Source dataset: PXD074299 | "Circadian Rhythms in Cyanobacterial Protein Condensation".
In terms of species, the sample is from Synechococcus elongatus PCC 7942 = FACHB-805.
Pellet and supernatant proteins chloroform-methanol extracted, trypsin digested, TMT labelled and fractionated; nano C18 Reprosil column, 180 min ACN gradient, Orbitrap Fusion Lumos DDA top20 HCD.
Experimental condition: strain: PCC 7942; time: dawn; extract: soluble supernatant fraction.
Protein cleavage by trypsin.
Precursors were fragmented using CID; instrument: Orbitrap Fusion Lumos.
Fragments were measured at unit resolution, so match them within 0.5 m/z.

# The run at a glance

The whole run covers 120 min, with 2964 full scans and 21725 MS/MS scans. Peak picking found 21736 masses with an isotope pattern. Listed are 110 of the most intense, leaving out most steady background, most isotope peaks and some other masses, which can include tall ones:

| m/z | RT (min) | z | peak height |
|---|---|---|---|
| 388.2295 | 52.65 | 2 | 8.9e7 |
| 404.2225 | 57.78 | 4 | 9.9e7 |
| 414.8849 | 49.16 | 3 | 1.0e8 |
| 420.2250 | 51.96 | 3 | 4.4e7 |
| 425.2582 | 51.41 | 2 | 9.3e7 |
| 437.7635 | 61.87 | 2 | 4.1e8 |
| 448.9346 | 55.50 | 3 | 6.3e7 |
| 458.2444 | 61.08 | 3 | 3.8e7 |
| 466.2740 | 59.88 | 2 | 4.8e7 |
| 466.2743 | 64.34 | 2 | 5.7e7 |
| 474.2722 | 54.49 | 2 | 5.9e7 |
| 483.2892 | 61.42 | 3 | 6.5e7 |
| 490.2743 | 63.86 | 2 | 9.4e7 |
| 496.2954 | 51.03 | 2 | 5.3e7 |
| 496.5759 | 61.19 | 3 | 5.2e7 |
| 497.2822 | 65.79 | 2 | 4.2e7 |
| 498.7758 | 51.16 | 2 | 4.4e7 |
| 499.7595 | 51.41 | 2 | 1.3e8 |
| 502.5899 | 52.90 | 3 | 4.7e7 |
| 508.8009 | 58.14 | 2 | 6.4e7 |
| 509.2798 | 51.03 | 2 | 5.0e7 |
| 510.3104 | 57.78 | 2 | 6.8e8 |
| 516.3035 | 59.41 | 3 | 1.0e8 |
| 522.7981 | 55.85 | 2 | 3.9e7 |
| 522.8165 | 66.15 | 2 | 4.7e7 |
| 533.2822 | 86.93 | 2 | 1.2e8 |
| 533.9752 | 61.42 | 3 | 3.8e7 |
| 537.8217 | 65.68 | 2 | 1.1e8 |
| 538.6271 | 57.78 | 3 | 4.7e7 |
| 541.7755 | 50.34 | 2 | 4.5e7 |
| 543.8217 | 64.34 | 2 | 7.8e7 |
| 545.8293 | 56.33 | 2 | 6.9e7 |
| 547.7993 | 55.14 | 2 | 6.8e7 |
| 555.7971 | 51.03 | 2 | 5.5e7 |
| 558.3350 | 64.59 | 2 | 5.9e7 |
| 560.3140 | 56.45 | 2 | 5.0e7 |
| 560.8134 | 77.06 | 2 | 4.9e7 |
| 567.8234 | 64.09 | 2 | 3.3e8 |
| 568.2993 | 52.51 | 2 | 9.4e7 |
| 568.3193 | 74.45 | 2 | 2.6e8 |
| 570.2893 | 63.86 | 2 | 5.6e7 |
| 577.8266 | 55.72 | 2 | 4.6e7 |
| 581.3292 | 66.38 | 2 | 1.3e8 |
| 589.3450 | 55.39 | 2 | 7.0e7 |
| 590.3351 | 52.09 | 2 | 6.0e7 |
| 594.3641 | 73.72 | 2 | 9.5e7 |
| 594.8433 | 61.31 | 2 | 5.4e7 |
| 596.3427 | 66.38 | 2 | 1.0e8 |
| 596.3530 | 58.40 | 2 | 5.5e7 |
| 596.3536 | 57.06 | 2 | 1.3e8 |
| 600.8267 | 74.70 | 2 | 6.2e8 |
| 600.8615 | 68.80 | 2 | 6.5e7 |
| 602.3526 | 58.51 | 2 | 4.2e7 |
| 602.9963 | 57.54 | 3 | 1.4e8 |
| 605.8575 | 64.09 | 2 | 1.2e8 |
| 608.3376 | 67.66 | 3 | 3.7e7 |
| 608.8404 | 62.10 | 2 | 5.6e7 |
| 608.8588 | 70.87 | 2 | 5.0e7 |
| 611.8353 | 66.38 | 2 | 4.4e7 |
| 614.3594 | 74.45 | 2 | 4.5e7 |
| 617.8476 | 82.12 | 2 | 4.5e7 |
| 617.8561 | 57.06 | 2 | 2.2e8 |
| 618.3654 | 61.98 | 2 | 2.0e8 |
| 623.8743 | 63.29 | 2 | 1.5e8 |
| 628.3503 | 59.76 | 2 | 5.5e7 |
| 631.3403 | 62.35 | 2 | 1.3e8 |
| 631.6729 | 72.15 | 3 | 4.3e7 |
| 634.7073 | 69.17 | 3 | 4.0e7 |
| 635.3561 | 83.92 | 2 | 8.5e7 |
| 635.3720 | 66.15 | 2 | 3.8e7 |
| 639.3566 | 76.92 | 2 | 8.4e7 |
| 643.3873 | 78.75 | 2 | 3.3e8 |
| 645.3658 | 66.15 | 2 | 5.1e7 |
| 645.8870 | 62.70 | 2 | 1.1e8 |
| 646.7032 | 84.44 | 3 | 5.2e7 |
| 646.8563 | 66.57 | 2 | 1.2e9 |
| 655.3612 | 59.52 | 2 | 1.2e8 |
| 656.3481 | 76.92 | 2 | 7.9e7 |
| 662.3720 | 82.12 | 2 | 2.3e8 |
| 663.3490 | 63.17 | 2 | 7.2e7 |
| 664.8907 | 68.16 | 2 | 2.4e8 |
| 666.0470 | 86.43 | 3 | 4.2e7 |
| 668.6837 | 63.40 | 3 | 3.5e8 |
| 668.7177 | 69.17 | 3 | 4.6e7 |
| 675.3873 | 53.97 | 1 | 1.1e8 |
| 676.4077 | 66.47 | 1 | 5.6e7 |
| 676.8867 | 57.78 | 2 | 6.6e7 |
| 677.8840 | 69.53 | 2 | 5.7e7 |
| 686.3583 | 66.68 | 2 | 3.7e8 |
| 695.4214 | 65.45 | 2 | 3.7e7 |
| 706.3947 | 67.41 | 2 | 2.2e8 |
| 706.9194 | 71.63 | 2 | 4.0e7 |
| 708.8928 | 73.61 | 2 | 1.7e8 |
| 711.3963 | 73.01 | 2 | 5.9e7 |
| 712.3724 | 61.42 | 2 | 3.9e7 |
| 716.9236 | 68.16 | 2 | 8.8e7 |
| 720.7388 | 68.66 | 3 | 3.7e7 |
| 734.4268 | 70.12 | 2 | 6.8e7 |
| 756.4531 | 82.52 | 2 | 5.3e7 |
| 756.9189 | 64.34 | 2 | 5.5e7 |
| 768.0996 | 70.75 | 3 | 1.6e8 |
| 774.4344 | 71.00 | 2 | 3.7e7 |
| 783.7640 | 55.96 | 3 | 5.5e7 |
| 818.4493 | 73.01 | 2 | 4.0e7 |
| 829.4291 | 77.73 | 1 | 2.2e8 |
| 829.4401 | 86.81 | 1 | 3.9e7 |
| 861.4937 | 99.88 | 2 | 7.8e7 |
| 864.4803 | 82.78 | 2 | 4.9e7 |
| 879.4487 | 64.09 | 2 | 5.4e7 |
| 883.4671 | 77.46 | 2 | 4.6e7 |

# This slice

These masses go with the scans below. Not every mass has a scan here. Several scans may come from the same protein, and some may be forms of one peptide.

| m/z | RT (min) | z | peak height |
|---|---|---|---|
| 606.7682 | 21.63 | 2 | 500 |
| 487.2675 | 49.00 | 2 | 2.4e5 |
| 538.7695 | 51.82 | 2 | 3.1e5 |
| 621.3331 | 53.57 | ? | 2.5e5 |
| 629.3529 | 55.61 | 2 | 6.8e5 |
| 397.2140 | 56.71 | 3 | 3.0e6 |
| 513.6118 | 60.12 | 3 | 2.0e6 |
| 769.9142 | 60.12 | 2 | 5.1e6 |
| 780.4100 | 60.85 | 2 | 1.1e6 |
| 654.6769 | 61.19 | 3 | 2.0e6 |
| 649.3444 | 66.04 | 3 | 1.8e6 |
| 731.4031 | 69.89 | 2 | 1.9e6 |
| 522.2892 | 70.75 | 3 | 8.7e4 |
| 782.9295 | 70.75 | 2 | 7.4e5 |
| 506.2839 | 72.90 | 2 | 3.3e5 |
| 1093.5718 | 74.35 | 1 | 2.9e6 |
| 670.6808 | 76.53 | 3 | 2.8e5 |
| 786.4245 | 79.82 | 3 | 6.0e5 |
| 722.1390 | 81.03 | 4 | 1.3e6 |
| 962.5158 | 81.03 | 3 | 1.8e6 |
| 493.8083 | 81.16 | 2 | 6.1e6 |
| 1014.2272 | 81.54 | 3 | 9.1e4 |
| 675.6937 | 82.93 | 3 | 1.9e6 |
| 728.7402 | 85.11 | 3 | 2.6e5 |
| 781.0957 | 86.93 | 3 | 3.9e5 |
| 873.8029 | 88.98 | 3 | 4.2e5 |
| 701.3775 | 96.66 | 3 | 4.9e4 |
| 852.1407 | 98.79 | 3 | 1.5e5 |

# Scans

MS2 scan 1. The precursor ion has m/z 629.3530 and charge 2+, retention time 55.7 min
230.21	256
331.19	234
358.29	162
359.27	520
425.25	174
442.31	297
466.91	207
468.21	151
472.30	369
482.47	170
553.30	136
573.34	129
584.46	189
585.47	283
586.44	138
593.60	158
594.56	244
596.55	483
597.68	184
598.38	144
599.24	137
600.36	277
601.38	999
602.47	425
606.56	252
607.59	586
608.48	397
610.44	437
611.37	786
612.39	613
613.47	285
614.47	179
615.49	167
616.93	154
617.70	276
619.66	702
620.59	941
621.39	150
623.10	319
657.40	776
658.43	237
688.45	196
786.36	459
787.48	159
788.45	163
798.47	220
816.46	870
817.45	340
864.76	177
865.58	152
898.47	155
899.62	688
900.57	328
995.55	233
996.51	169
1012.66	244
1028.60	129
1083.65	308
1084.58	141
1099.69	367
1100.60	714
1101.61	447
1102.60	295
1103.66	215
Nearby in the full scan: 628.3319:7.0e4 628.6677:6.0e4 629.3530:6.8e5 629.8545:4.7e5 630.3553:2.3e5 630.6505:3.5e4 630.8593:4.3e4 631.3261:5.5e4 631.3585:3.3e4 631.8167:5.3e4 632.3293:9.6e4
Ions assigned: 442.31 y4, 657.40 y6 +SQ, 786.36 y7 +E, 899.62 y8 +I, 359.27 b1 +(tmt)-E, 472.30 b2 +I, 601.38 b3 +E, 688.45 b4 +S, 816.46 b5 +Q, 1012.66 b7 +PV, 1083.65 b8 +A, 425.25 y4-NH3, 553.30 y5-NH3, 798.47 b5-H2O, 995.55 b7-NH3, 331.19 a1, 573.34 a3, 788.45 a5, 620.59 precursor-H2O^2+, 602.47 b3 13C, 658.43 y6 13C, 787.48 y7 13C, 817.45 b5 13C, 900.57 y8 13C, 996.51 b7-NH3 13C, 1084.58 b8 13C
Sequence: (tmt)-EIESQPVAR (high, 99%)

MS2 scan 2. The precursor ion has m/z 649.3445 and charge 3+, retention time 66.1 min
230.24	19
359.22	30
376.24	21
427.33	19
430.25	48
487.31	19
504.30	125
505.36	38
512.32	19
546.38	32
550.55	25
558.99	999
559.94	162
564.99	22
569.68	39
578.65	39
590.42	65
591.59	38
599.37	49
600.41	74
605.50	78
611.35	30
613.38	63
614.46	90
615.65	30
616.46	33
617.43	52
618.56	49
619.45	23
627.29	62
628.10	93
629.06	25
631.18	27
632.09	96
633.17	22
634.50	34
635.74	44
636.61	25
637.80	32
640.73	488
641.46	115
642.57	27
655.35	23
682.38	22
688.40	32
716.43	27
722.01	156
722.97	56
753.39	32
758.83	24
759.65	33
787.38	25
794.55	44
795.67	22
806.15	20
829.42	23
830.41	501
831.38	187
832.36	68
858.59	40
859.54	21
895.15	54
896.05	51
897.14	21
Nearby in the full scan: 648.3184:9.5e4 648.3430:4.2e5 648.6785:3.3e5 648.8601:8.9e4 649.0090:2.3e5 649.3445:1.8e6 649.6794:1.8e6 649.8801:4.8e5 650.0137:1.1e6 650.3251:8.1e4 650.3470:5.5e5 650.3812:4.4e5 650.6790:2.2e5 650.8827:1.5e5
Ions assigned: 376.24 y1 +K(tmt), 504.30 y2 +Q, 716.43 y4 +PD, 558.99 y7^2+ +PFR, 794.55 y12^2+, 430.25 b2 +(tmt)-EA, 830.41 b6, 722.01 b11^2+, 505.36 y2 13C, 831.38 b6 13C
Sequence: (tmt)-EAPGMDPFRPDQK(tmt) (high, 99%)

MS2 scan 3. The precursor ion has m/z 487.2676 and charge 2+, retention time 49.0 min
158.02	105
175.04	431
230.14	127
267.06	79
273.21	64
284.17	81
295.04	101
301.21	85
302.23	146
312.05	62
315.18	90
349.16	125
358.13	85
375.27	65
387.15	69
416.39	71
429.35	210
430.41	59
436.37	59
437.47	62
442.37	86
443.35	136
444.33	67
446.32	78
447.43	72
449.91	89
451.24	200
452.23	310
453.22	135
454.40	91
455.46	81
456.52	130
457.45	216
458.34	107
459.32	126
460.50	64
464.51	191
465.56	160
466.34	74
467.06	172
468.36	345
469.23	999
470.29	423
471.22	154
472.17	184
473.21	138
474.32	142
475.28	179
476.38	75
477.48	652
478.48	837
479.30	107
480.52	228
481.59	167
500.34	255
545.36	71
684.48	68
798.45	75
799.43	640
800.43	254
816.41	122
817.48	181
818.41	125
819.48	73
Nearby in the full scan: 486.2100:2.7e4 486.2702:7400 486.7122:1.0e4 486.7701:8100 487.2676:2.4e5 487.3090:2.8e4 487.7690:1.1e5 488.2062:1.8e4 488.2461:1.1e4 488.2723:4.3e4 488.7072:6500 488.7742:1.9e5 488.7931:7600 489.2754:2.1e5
Ions assigned: 175.04 y1 +R, 474.32 y4 +PSD, 545.36 y5 +A, 301.21 b1 +(tmt)-A, 429.35 b2 +Q, 500.34 b3 +A, 684.48 b5 +PS, 799.43 b6 +D, 478.48 precursor-H2O^2+, 430.41 b2 13C, 800.43 b6 13C
Sequence: (tmt)-AQAPSDR (low, 60%)

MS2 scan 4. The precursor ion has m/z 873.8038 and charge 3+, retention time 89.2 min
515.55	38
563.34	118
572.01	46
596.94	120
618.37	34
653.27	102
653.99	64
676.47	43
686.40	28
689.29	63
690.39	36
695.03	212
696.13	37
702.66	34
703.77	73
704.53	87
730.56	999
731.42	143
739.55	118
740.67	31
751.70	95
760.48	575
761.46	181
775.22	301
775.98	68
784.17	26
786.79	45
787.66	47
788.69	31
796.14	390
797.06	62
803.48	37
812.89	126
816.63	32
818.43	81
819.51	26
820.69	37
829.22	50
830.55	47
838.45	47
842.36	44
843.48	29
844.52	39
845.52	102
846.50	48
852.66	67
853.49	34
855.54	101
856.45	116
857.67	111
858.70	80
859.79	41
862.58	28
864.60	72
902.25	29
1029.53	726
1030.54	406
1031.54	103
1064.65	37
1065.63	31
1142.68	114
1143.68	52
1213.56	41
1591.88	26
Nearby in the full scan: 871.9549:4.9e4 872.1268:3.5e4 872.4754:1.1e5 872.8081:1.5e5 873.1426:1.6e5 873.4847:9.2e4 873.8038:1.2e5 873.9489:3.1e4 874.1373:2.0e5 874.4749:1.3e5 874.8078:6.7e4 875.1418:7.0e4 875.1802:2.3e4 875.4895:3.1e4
Ions assigned: 818.43 y7, 1029.53 y9 +PN, 1142.68 y10 +L, 572.01 y10^2+, 1213.56 y11 +A, 1064.65 b7, 596.94 b9^2+ +AG, 653.27 b10^2+ +L, 739.55 b12^2+ +TA, 796.14 b13^2+ +L, 844.52 b14^2+ +P, 695.03 b11-H2O^2+, 730.56 b12-H2O^2+, 760.48 a5, 819.51 y7 13C, 1030.54 y9 13C, 1065.63 b7 13C, 1143.68 y10 13C
Sequence: (tmt)-ELSNDYIAGLTALPNPTFQGLR (fairly high, 90%)

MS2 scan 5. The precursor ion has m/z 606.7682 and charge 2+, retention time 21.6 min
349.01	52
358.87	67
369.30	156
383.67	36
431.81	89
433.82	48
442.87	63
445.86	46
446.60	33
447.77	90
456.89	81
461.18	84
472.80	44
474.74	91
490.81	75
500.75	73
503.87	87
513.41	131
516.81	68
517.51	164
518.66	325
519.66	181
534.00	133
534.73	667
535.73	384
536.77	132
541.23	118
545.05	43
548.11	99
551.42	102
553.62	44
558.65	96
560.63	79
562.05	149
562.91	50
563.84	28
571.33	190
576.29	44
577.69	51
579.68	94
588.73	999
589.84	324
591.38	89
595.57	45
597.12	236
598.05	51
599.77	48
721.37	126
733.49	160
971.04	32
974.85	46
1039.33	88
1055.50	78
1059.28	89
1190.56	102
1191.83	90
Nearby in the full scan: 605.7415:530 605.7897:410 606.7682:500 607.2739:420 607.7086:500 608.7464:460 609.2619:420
Ions assigned: none made
Sequence: no reliable match

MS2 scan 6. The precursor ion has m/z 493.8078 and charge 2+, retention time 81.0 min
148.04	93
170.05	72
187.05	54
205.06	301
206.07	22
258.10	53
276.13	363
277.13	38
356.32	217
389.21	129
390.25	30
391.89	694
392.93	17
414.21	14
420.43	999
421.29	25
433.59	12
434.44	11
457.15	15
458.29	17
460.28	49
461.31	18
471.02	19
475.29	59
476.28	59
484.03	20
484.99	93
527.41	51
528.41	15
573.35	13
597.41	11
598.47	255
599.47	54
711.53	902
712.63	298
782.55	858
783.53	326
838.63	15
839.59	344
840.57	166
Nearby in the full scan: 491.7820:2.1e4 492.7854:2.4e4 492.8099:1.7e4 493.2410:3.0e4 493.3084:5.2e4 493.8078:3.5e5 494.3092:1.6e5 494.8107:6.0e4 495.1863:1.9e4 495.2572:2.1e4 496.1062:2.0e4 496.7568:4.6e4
Ions assigned: 148.04 y1 +E, 205.06 y2 +G, 276.13 y3 +A, 389.21 y4 +I, 460.28 y5 +A, 527.41 b3 +(tmt)-ALL, 598.47 b4 +A, 711.53 b5 +I, 782.55 b6 +A, 839.59 b7 +G, 187.05 y2-H2O, 258.10 y3-H2O, 484.99 precursor-H2O^2+, 390.25 y4 13C, 461.31 y5 13C, 528.41 b3 13C, 599.47 b4 13C, 712.63 b5 13C, 783.53 b6 13C, 840.57 b7 13C
Sequence: (tmt)-ALLAIAGE (high, 99%)

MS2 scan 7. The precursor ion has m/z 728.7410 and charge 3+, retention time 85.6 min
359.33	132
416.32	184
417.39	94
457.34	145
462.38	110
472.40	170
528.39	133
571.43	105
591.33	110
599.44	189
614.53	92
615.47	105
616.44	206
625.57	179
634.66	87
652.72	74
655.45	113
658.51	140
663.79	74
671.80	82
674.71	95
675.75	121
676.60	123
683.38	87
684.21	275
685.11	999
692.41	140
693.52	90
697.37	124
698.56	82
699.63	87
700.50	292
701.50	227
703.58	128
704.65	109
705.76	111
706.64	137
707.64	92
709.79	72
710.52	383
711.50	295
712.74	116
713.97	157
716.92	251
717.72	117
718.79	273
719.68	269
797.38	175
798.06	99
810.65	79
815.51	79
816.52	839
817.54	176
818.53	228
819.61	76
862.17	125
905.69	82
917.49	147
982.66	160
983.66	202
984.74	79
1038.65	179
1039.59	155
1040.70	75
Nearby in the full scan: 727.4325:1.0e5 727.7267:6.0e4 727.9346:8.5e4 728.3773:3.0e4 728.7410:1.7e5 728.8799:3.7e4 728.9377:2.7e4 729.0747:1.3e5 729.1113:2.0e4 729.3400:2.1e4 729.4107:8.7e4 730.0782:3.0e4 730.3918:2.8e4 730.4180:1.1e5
Ions assigned: 462.38 y4, 591.33 y5 +E, 818.53 y7 +NL, 917.49 y8 +V, 685.11 y13^2+, 816.52 b6, 634.66 b11^2+, 684.21 b12^2+ +V, 862.17 b15^2+ +NLE, 905.69 b16^2+ +S, 817.54 b6 13C, 819.61 y7 13C
Sequence: (tmt)-STLGDLPPGSLVNLESSLR (fairly high, 90%)

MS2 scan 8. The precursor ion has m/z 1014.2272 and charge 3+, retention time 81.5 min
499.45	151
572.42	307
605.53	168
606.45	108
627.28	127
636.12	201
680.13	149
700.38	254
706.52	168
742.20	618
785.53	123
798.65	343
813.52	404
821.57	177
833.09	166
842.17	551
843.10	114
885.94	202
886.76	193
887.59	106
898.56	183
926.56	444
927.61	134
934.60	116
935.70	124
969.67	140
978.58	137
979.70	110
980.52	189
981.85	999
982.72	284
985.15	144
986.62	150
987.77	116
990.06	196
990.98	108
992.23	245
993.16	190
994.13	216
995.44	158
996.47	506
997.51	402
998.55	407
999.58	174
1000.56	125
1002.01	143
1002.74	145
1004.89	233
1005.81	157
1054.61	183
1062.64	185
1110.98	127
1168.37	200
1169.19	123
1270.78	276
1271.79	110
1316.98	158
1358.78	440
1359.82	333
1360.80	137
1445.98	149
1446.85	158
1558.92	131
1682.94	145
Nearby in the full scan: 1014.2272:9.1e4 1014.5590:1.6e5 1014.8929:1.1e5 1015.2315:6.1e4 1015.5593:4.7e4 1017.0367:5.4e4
Ions assigned: 706.52 y6, 821.57 y7 +D, 934.60 y8 +L, 1062.64 y9 +Q, 1358.78 y12 +PAQ, 680.13 y12^2+, 1445.98 y13 +S, 1558.92 y14 +L, 885.94 y16^2+ +PD, 1270.78 b9, 636.12 b9^2+, 742.20 b11^2+ +PD, 798.65 b12^2+ +L, 1682.94 b13 +S, 842.17 b13^2+, 990.06 b16^2+ +PAQ, 1110.98 b18^2+ +QL, 1168.37 b19^2+ +D, 1316.98 b22^2+ +LAI, 980.52 b6-NH3, 833.09 b13-H2O^2+, 969.67 a6, 499.45 b2 or b6^2+, 1359.82 y12 13C, 1446.85 y13 13C
Sequence: (tmt)-RLQQIEATTPDLSPAQQLDLAIAYR (high, 99%)

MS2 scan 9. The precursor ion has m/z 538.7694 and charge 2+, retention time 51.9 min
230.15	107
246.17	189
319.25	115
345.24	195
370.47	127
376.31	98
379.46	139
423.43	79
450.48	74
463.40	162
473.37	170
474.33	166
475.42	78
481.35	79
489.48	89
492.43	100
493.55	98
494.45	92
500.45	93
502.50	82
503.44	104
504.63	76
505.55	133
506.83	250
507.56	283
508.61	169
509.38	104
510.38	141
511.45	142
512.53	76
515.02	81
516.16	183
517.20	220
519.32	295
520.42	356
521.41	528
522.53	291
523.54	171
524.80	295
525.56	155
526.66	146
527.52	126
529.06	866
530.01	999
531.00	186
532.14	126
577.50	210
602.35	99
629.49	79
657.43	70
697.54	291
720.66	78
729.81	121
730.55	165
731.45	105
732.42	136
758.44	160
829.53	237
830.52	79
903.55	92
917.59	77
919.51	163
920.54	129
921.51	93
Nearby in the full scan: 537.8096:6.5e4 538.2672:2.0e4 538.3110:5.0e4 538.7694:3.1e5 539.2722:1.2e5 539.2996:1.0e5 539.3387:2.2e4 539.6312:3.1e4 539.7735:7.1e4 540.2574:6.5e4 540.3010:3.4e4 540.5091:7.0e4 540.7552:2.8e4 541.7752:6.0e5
Ions assigned: 319.25 y3 +SGR, 732.42 y6 +FHE, 345.24 b1 +(tmt)-D, 492.43 b2 +F, 629.49 b3 +H, 758.44 b4 +E, 423.43 b5^2+ +S, 530.01 precursor-H2O^2+
Sequence: (tmt)-DFHESGR (fairly high, 90%)

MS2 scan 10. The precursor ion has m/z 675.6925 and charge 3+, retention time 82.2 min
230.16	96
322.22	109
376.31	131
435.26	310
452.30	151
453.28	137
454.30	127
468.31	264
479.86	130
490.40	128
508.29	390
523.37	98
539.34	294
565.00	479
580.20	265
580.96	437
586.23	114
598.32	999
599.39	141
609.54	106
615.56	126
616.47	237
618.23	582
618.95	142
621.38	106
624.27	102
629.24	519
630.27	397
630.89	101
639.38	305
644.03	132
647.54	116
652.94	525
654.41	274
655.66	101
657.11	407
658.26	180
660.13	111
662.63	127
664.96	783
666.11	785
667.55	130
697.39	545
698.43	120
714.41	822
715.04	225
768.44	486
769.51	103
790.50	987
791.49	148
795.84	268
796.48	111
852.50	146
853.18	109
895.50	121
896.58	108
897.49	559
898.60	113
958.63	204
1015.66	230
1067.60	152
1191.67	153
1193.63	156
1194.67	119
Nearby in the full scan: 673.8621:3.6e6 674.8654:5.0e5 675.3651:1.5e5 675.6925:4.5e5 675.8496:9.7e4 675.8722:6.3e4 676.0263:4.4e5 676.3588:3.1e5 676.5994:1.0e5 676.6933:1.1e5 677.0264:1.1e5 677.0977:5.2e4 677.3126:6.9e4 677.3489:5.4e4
Ions assigned: none made
Sequence: unknown

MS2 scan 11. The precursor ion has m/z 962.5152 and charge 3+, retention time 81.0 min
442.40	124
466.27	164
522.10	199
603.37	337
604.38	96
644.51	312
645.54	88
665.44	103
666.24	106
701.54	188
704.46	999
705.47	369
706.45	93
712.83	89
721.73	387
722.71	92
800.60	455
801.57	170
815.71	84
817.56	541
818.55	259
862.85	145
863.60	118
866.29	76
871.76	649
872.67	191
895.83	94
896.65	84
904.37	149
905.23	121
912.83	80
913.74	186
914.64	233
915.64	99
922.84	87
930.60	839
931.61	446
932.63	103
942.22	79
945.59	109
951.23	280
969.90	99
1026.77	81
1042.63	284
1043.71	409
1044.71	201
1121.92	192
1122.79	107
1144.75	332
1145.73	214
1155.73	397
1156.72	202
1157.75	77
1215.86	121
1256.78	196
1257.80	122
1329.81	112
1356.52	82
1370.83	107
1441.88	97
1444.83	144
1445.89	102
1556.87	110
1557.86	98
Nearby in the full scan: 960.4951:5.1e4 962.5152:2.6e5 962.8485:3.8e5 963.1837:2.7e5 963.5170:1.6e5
Ions assigned: 466.27 y3 +YQR, 603.37 y4 +H, 704.46 y5 +T, 817.56 y6 +I, 930.60 y7 +L, 1043.71 y8 +I, 1144.75 y9 +T, 1215.86 y10 +A, 1329.81 y11 +N, 665.44 y11^2+, 1444.83 y12 +D, 866.29 y15^2+ +TNA, 922.84 y16^2+ +L, 1121.92 y20^2+, 442.40 b2 +(tmt)-IV, 644.51 b4 +SD, 701.54 b5 +G, 800.60 b6 +V, 914.64 b7 +N, 1042.63 b8 +Q, 1155.73 b9 +L, 1256.78 b10 +T, 1370.83 b11 +N, 1441.88 b12 +A, 721.73 b12^2+, 1556.87 b13 +D, 871.76 b15^2+ +NA, 1356.52 b23^2+, 815.71 y14^2+ or y22^3+, 604.38 y4 13C, 645.54 b4 13C, 705.47 y5 13C, 801.57 b6 13C, 818.55 y6 13C, 915.64 b7 13C, 931.61 y7 13C, 1044.71 y8 13C, 1145.73 y9 13C, 1156.72 b9 13C, 1257.80 b10 13C, 1445.89 y12 13C, 1557.86 b13 13C
Sequence: (tmt)-IVSDGVNQLTNADNATILITHYQR (high, 99%)

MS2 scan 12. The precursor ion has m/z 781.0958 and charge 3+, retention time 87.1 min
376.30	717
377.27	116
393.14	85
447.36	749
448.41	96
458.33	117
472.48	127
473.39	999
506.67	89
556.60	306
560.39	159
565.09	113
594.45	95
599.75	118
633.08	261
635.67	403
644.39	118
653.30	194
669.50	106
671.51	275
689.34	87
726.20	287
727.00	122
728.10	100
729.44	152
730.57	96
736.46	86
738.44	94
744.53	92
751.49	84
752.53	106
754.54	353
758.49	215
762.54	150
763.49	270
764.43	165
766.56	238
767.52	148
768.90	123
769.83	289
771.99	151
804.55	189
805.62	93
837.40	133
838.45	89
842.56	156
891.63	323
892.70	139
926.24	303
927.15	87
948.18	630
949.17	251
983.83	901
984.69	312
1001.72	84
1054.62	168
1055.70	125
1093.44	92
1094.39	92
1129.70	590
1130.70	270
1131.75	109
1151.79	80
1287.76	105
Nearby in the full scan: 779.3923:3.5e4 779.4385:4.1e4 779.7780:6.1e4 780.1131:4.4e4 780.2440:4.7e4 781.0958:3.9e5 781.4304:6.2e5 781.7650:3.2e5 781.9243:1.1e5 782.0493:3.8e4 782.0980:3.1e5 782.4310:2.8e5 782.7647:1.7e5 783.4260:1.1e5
Ions assigned: 376.30 y1 +K(tmt), 447.36 y2 +A, 560.39 y3 +L, 689.34 y4 +E, 804.55 y5 +D, 1054.62 y7 +YS, 729.44 b5, 842.56 b6 +L, 1129.70 b9 +STV, 1287.76 b11 +SA, 644.39 b11^2+, 726.20 b12^2+ +Y, 948.18 b16^2+, 983.83 b17^2+ +A, 671.51 y4-H2O, 556.60 b9-H2O^2+, 635.67 b11-H2O^2+, 891.63 y6 or b15^2+, 377.27 y1 13C, 448.41 y2 13C, 805.62 y5 13C, 1055.70 y7 13C, 1130.70 b9 13C
Sequence: (tmt)-GTPLMLSTVSAYSDELAK(tmt) (high, 99%)

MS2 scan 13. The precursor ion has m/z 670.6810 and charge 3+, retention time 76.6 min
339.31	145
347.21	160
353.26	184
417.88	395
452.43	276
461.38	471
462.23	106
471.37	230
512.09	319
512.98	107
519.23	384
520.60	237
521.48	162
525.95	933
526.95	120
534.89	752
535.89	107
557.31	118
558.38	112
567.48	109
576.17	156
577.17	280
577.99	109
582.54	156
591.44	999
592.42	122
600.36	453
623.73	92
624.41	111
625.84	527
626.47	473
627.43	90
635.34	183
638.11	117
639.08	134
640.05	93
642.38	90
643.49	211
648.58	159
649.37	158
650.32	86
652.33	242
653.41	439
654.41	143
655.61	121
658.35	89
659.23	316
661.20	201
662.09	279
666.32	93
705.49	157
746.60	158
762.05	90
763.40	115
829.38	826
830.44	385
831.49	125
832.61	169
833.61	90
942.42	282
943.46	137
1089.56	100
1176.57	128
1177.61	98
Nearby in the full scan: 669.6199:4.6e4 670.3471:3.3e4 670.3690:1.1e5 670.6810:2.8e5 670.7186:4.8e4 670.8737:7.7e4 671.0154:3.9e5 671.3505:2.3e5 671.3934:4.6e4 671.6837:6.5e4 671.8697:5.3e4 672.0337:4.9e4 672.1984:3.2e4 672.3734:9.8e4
Ions assigned: 347.21 y3 +TAR, 519.23 y5 +GD, 666.32 y6 +F, 829.38 y7 +Y, 942.42 y8 +L, 1089.56 y9 +F, 1176.57 y10 +S, 653.41 y11^2+ +E, 471.37 b2 +(tmt)-QL, 705.49 b4 +PH, 353.26 b4^2+, 417.88 b5^2+ +E, 461.38 b6^2+ +S, 534.89 b7^2+ +F, 591.44 b8^2+ +L, 746.60 b10^2+ +YF, 832.61 b12^2+ +GD, 525.95 b7-H2O^2+, 830.44 y7 13C, 943.46 y8 13C, 1177.61 y10 13C
Sequence: (tmt)-QLPHESFLYFGDTAR (high, 99%)

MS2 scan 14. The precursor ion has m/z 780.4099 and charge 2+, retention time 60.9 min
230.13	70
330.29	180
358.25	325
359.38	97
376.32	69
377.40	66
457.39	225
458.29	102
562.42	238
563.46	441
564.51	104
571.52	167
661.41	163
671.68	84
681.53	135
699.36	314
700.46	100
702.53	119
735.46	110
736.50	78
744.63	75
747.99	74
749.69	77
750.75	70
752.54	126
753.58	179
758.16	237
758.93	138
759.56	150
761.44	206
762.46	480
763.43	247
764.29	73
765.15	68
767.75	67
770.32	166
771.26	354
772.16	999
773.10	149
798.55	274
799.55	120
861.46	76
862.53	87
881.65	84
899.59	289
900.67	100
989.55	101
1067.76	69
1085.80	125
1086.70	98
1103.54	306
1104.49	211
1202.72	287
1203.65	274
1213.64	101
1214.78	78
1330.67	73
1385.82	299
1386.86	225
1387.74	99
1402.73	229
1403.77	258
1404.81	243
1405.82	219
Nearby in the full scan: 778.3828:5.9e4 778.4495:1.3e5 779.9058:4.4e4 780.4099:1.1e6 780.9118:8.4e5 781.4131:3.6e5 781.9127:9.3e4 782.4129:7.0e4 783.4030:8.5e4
Ions assigned: 661.41 y5, 762.46 y6 +T, 861.46 y7 +V, 989.55 y8 +Q, 1103.54 y9 +N, 1202.72 y10 +V, 358.25 b1 +(tmt)-Q, 457.39 b2 +V, 571.52 b3 +N, 699.36 b4 +Q, 798.55 b5 +V, 899.59 b6 +T, 1085.80 b7 +W, 1213.64 b8 +Q, 1385.82 b10 +GD, 681.53 b4-H2O, 881.65 b6-H2O, 1067.76 b7-H2O, 330.29 a1, 771.26 precursor-H2O^2+, 359.38 b1 13C, 700.46 b4 13C, 763.43 y6 13C, 799.55 b5 13C, 900.67 b6 13C, 1086.70 b7 13C, 1104.49 y9 13C, 1203.65 y10 13C, 1214.78 b8 13C, 1386.86 b10 13C
Sequence: (tmt)-QVNQVTWQGDR (high, 99%)

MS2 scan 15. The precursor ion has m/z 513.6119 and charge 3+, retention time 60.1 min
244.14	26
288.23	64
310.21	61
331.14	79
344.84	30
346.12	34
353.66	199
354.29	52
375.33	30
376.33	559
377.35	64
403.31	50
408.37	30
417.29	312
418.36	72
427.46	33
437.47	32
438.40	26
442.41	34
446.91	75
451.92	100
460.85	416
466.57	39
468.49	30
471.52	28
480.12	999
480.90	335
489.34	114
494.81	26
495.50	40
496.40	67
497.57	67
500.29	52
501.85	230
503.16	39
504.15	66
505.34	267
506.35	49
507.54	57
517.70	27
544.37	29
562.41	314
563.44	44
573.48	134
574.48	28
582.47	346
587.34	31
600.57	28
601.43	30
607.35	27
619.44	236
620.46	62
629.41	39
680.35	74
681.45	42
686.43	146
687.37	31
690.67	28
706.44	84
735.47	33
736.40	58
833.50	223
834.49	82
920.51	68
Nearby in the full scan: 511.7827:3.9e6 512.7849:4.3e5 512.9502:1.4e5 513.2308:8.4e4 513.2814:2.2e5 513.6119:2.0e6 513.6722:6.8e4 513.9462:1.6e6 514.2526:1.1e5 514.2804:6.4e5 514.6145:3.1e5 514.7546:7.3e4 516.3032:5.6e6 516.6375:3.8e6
Ions assigned: 376.33 y1 +K(tmt), 505.34 y2 +E, 562.41 y3 +G, 619.44 y4 +G, 706.44 y5 +S, 353.66 y5^2+, 427.46 y6^2+ +F, 500.29 b3 +(tmt)-GVN, 629.41 b4 +E, 686.43 b5 +G, 833.50 b6 +F, 417.29 b6^2+, 920.51 b7 +S, 460.85 b7^2+, 489.34 b8^2+ +G, 582.47 b10^2+ +GE, 544.37 y3-H2O, 451.92 b7-H2O^2+, 573.48 b10-H2O^2+, 377.35 y1 13C, 506.35 y2 13C, 563.44 y3 13C, 620.46 y4 13C, 687.37 b5 13C, 834.49 b6 13C
Sequence: (tmt)-GVNEGFSGGEK(tmt) (high, 99%)

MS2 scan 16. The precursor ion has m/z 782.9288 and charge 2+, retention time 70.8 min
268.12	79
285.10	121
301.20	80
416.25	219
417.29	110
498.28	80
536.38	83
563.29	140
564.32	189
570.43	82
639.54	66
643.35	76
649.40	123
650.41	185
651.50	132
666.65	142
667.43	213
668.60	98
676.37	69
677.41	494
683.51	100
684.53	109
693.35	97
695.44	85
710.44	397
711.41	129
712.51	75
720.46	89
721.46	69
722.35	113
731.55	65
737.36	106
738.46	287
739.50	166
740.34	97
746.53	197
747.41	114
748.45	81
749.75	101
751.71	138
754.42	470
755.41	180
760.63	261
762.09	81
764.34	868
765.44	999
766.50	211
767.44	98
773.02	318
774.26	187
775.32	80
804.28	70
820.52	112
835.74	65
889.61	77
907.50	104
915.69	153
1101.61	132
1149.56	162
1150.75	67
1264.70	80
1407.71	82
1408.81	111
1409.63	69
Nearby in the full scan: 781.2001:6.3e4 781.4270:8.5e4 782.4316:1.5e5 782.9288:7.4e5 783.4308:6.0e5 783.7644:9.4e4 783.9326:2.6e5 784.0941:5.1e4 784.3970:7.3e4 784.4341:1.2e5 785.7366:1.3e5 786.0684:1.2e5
Ions assigned: 416.25 y3 +IQR, 915.69 y8, 1101.61 y10 +GE, 1264.70 y11 +Y, 301.20 b1 +(tmt)-A, 650.41 b4 +YGE, 820.52 b6 +GL, 907.50 b7 +S, 1149.56 b9 +IE, 285.10 y2-H2O, 889.61 b7-H2O, 1150.75 b9 13C
Sequence: (tmt)-AYGEGLSIEIQR (fairly high, 90%)

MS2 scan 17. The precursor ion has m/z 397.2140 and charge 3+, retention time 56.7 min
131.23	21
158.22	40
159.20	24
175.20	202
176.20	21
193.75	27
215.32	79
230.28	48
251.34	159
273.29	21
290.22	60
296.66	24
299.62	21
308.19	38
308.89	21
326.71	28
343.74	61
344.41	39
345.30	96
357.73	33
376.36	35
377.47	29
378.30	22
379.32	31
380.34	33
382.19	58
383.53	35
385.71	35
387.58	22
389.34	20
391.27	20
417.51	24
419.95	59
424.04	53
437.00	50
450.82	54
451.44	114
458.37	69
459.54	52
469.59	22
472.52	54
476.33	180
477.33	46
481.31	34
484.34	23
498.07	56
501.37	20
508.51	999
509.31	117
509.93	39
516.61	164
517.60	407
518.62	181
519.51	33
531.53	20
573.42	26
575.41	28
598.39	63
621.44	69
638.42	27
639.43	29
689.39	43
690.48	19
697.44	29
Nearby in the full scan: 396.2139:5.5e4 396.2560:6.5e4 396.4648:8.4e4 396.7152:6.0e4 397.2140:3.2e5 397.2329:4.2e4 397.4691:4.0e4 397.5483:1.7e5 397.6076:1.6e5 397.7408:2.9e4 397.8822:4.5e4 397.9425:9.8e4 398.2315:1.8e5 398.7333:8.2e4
Ions assigned: 175.20 y1 +R, 290.22 y2 +D, 476.33 y3 +W, 575.41 y4 +V, 689.39 y5 +N, 345.30 y5^2+, 501.37 b2 +(tmt)-RD, 251.34 b2^2+, 508.51 b6^2+, 477.33 y3 13C, 690.48 y5 13C
Sequence: (tmt)-RDNVWDR (high, 99%)

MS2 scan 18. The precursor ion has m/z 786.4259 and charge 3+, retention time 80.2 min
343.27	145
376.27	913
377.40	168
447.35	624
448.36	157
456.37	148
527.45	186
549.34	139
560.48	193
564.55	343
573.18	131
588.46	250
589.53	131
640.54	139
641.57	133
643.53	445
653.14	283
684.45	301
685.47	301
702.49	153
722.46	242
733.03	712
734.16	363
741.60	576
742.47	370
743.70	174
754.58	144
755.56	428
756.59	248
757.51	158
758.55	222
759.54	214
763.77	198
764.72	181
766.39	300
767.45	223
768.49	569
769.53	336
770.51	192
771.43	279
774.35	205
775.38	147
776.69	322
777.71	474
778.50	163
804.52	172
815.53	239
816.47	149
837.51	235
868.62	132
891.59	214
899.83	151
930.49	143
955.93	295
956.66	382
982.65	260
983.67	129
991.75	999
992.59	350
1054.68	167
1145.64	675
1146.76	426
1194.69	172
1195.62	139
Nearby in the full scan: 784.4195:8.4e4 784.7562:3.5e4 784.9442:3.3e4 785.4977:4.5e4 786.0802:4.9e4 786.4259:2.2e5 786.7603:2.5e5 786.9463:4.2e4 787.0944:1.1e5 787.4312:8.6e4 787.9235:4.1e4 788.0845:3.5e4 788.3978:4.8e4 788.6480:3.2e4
Against scan 12, this peptide measures about 15.99 Da heavier. Shared peaks include scan 12's y1, y2, y3, y5 and y7. Shifted by that mass, divided by the ion's charge: scan 12's b9 to 1145.64, b16^2+ to 955.93, b17^2+ to 991.75.
Ions assigned: 376.27 y1 +K(tmt), 447.35 y2 +A, 560.48 y3 +L, 804.52 y5 +DE, 891.59 y6 +S, 1054.68 y7 +Y, 1145.64 b9, 573.18 b9^2+, 777.71 b13^2+, 899.83 b15^2+ +DE, 955.93 b16^2+ +L, 991.75 b17^2+ +A, 564.55 b9-H2O^2+, 643.53 b11-H2O^2+, 768.49 b13-H2O^2+, 982.65 b17-H2O^2+, 377.40 y1 13C, 448.36 y2 13C, 1146.76 b9 13C
Sequence: (tmt)-GTPLM(ox)LSTVSAYSDELAK(tmt) (fairly high, 90%)

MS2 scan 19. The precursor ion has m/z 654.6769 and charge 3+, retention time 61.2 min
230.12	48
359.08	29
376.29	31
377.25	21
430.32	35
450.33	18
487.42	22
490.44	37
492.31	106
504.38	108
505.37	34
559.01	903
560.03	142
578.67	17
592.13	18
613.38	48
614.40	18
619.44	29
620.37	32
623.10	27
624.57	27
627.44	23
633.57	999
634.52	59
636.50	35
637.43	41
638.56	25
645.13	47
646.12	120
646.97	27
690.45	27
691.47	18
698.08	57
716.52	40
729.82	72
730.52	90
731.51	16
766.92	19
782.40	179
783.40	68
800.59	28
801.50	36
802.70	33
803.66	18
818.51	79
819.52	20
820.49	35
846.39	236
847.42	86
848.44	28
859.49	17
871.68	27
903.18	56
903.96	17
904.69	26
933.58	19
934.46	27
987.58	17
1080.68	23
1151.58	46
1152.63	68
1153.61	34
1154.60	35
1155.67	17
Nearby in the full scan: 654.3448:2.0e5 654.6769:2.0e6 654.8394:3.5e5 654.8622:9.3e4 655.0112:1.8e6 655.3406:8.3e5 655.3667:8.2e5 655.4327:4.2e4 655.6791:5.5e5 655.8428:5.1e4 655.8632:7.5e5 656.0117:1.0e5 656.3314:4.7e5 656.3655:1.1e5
Against scan 2, this peptide measures about 16.00 Da heavier. Shared peaks include that scan's b2, y1, y2, y4 and y7^2+. Moved by the same mass: that scan's b6 to 846.39.
Ions assigned: 376.29 y1 +K(tmt), 504.38 y2 +Q, 619.44 y3 +D, 716.52 y4 +P, 559.01 y7^2+ +PFR, 430.32 b2 +(tmt)-EA, 846.39 b6, 487.42 y2-NH3, 505.37 y2 13C, 847.42 b6 13C
Sequence: (tmt)-EAPGM(ox)DPFRPDQK(tmt) (high, 98%)

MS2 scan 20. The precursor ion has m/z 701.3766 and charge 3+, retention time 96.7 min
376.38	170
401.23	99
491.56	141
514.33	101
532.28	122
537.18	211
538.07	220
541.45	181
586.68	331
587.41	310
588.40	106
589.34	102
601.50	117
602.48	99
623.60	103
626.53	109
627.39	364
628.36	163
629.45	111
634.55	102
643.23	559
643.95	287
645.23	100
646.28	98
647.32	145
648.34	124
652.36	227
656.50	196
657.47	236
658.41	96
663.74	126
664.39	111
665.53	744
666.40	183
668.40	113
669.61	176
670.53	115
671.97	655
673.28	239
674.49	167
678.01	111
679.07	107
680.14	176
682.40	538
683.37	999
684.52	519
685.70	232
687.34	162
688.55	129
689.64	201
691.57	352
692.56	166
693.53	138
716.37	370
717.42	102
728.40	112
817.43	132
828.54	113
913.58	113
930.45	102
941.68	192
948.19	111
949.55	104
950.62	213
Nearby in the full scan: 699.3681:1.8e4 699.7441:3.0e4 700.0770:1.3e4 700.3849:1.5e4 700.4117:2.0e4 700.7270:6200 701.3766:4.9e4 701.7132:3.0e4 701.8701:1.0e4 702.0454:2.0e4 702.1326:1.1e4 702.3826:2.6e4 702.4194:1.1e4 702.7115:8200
Ions assigned: 716.37 y7, 817.43 y8 +T, 930.45 y9 +L, 913.58 b7, 586.68 b9^2+ +C(cam)V, 643.23 b10^2+ +L, 828.54 b14^2+, 950.62 b16^2+ +PF, 717.42 y7 13C
Sequence: (tmt)-GQGSLLQC(cam)VLTPGDPFIA (fairly high, 90%)

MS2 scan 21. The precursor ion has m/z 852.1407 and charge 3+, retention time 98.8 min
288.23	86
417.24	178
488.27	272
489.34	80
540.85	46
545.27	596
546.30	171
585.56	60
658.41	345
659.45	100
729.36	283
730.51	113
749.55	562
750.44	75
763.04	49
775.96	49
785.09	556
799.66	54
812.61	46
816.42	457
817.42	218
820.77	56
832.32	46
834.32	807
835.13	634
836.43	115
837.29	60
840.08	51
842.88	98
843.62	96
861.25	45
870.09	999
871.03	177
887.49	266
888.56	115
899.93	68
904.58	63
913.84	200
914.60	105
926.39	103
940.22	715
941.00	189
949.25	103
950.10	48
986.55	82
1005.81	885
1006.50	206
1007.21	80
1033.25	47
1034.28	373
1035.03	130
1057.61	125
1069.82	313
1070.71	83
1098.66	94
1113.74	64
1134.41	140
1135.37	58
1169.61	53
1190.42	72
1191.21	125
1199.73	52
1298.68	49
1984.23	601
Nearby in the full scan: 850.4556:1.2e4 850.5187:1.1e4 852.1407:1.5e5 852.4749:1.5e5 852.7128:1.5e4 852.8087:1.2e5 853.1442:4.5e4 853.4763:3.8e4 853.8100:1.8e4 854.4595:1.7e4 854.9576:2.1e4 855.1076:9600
Ions assigned: 288.23 y2 +IR, 417.24 y3 +E, 488.27 y4 +A, 545.27 y5 +G, 658.41 y6 +I, 816.42 y8 +SA, 887.49 y9 +A, 986.55 y10 +V, 1057.61 y11 +A, 1007.21 y21^2+, 1098.66 b9, 1169.61 b10 +A, 1298.68 b11 +E, 749.55 b13^2+ +QA, 785.09 b14^2+ +A, 834.32 b15^2+ +V, 870.09 b16^2+ +A, 913.84 b17^2+ +S, 949.25 b18^2+ +A, 1005.81 b19^2+ +I, 1034.28 b20^2+ +G, 1069.82 b21^2+ +A, 1134.41 b22^2+ +E, 775.96 b14-H2O^2+, 904.58 b17-H2O^2+, 940.22 b18-H2O^2+, 729.36 y7 or y15^2+, 489.34 y4 13C, 546.30 y5 13C, 659.45 y6 13C, 817.42 y8 13C, 888.56 y9 13C
Sequence: (tmt)-QAIAALETAAEQAAVASAIGAEIR (high, 99%)

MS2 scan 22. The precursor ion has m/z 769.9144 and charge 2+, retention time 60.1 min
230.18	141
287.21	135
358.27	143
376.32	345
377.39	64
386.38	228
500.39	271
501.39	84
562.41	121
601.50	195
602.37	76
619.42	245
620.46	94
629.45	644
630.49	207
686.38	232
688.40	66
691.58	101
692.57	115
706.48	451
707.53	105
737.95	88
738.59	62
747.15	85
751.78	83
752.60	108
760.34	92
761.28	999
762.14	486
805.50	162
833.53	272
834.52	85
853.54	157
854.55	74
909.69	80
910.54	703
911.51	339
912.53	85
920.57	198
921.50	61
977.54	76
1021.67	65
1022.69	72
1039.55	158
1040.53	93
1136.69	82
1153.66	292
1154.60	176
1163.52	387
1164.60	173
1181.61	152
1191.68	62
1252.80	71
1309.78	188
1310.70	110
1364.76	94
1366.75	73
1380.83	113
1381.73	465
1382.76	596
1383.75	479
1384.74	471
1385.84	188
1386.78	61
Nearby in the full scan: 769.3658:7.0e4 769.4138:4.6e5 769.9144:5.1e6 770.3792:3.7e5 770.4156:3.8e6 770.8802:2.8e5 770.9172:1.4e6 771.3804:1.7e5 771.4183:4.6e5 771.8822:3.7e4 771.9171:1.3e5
The same neutral mass as scan 15, at another charge and at about the same time. The peaks in common include that scan's b4, b5, b6, b7, y1, y3, y4 and y5.
Ions assigned: 376.32 y1 +K(tmt), 562.41 y3 +GE, 619.42 y4 +G, 706.48 y5 +S, 853.54 y6 +F, 910.54 y7 +G, 1039.55 y8 +E, 1153.66 y9 +N, 1252.80 y10 +V, 287.21 b1 +(tmt)-G, 386.38 b2 +V, 500.39 b3 +N, 629.45 b4 +E, 686.38 b5 +G, 833.53 b6 +F, 920.57 b7 +S, 977.54 b8 +G, 1163.52 b10 +GE, 688.40 y5-H2O, 1021.67 y8-H2O, 1022.69 y8-NH3, 1136.69 y9-NH3, 805.50 a6, 358.27 a2 or y1-H2O, 601.50 a4 or y4-H2O, 761.28 precursor-H2O^2+, 377.39 y1 13C, 501.39 b3 13C, 620.46 y4 13C, 630.49 b4 13C, 707.53 y5 13C, 834.52 b6 13C, 854.55 y6 13C, 911.51 y7 13C, 921.50 b7 13C, 1040.53 y8 13C, 1154.60 y9 13C, 1164.60 b10 13C
Sequence: (tmt)-GVNEGFSGGEK(tmt) (high, 99%)

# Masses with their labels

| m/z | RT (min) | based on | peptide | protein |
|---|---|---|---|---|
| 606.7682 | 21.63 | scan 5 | no label | - |
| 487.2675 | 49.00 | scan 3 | (tmt)-AQAPSDR (uncertain) | TPR repeat (Q31PR3), if the peptide is right |
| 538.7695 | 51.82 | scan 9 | (tmt)-DFHESGR | ATPase (Q31RV6) |
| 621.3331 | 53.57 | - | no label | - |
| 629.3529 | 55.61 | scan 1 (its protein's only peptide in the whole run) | (tmt)-EIESQPVAR | Uncharacterized protein (Q31NA9) (rests on one peptide) |
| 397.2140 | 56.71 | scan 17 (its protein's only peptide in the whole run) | (tmt)-RDNVWDR | psbA1 (rests on one peptide) |
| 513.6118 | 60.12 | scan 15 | (tmt)-GVNEGFSGGEK(tmt) | Iron-regulated ABC transporter ATPase subunit SufC (Q31MF3) |
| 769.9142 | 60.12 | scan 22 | (tmt)-GVNEGFSGGEK(tmt) | Iron-regulated ABC transporter ATPase subunit SufC (Q31MF3) |
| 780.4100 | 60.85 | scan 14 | (tmt)-QVNQVTWQGDR | Amine oxidase domain-containing protein (Q31S05) |
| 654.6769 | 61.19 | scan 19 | (tmt)-EAPGM(ox)DPFRPDQK(tmt) | zds |
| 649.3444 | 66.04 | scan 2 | (tmt)-EAPGMDPFRPDQK(tmt) | zds |
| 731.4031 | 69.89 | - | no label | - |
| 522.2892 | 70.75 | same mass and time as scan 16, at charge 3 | (tmt)-AYGEGLSIEIQR | Amine oxidase domain-containing protein (Q31S05) |
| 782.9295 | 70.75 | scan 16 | (tmt)-AYGEGLSIEIQR | Amine oxidase domain-containing protein (Q31S05) |
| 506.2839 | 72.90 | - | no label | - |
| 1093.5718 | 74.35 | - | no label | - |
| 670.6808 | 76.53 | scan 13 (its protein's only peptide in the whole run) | (tmt)-QLPHESFLYFGDTAR | murI (rests on one peptide) |
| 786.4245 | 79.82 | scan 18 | (tmt)-GTPLM(ox)LSTVSAYSDELAK(tmt) | ATPase (Q31RV6) |
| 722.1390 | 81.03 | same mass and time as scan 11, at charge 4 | (tmt)-IVSDGVNQLTNADNATILITHYQR | Iron-regulated ABC transporter ATPase subunit SufC (Q31MF3) |
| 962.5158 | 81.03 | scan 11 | (tmt)-IVSDGVNQLTNADNATILITHYQR | Iron-regulated ABC transporter ATPase subunit SufC (Q31MF3) |
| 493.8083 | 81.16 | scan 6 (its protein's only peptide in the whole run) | (tmt)-ALLAIAGE | argD (rests on one peptide) |
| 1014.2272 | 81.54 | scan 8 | (tmt)-RLQQIEATTPDLSPAQQLDLAIAYR | TPR repeat (Q31PR3) |
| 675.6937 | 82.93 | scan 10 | no label | - |
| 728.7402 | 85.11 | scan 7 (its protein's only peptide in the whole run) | (tmt)-STLGDLPPGSLVNLESSLR | Riboflavin synthase (Q31MR5) (rests on one peptide) |
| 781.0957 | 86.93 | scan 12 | (tmt)-GTPLMLSTVSAYSDELAK(tmt) | ATPase (Q31RV6) |
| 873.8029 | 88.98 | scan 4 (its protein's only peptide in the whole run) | (tmt)-ELSNDYIAGLTALPNPTFQGLR | pcyA (rests on one peptide) |
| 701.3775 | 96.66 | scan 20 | (tmt)-GQGSLLQC(cam)VLTPGDPFIA | zds |
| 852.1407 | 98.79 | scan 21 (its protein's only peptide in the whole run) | (tmt)-QAIAALETAAEQAAVASAIGAEIR | TPR repeat (Q31N44) (rests on one peptide) |

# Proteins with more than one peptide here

- Scans 2, 19 and 20: 2 peptides of Probable zeta-carotene desaturase (zds, Q31N27). These scans cover residues 368-385 and 426-438 of its 481 residues.
- Scans 9, 12 and 18: 2 peptides of ATPase (Synpcc7942_0181, Q31RV6). These scans cover residues 82-88 and 211-228 of its 457 residues.
- Scans 11, 15 and 22: 2 peptides of Iron-regulated ABC transporter ATPase subunit SufC (Synpcc7942_1736, Q31MF3). These scans cover residues 149-159 and 191-214 of its 261 residues.
- Scans 14 and 16: 2 peptides of Amine oxidase domain-containing protein (Synpcc7942_0132, Q31S05). These scans cover residues 120-142 of its 349 residues.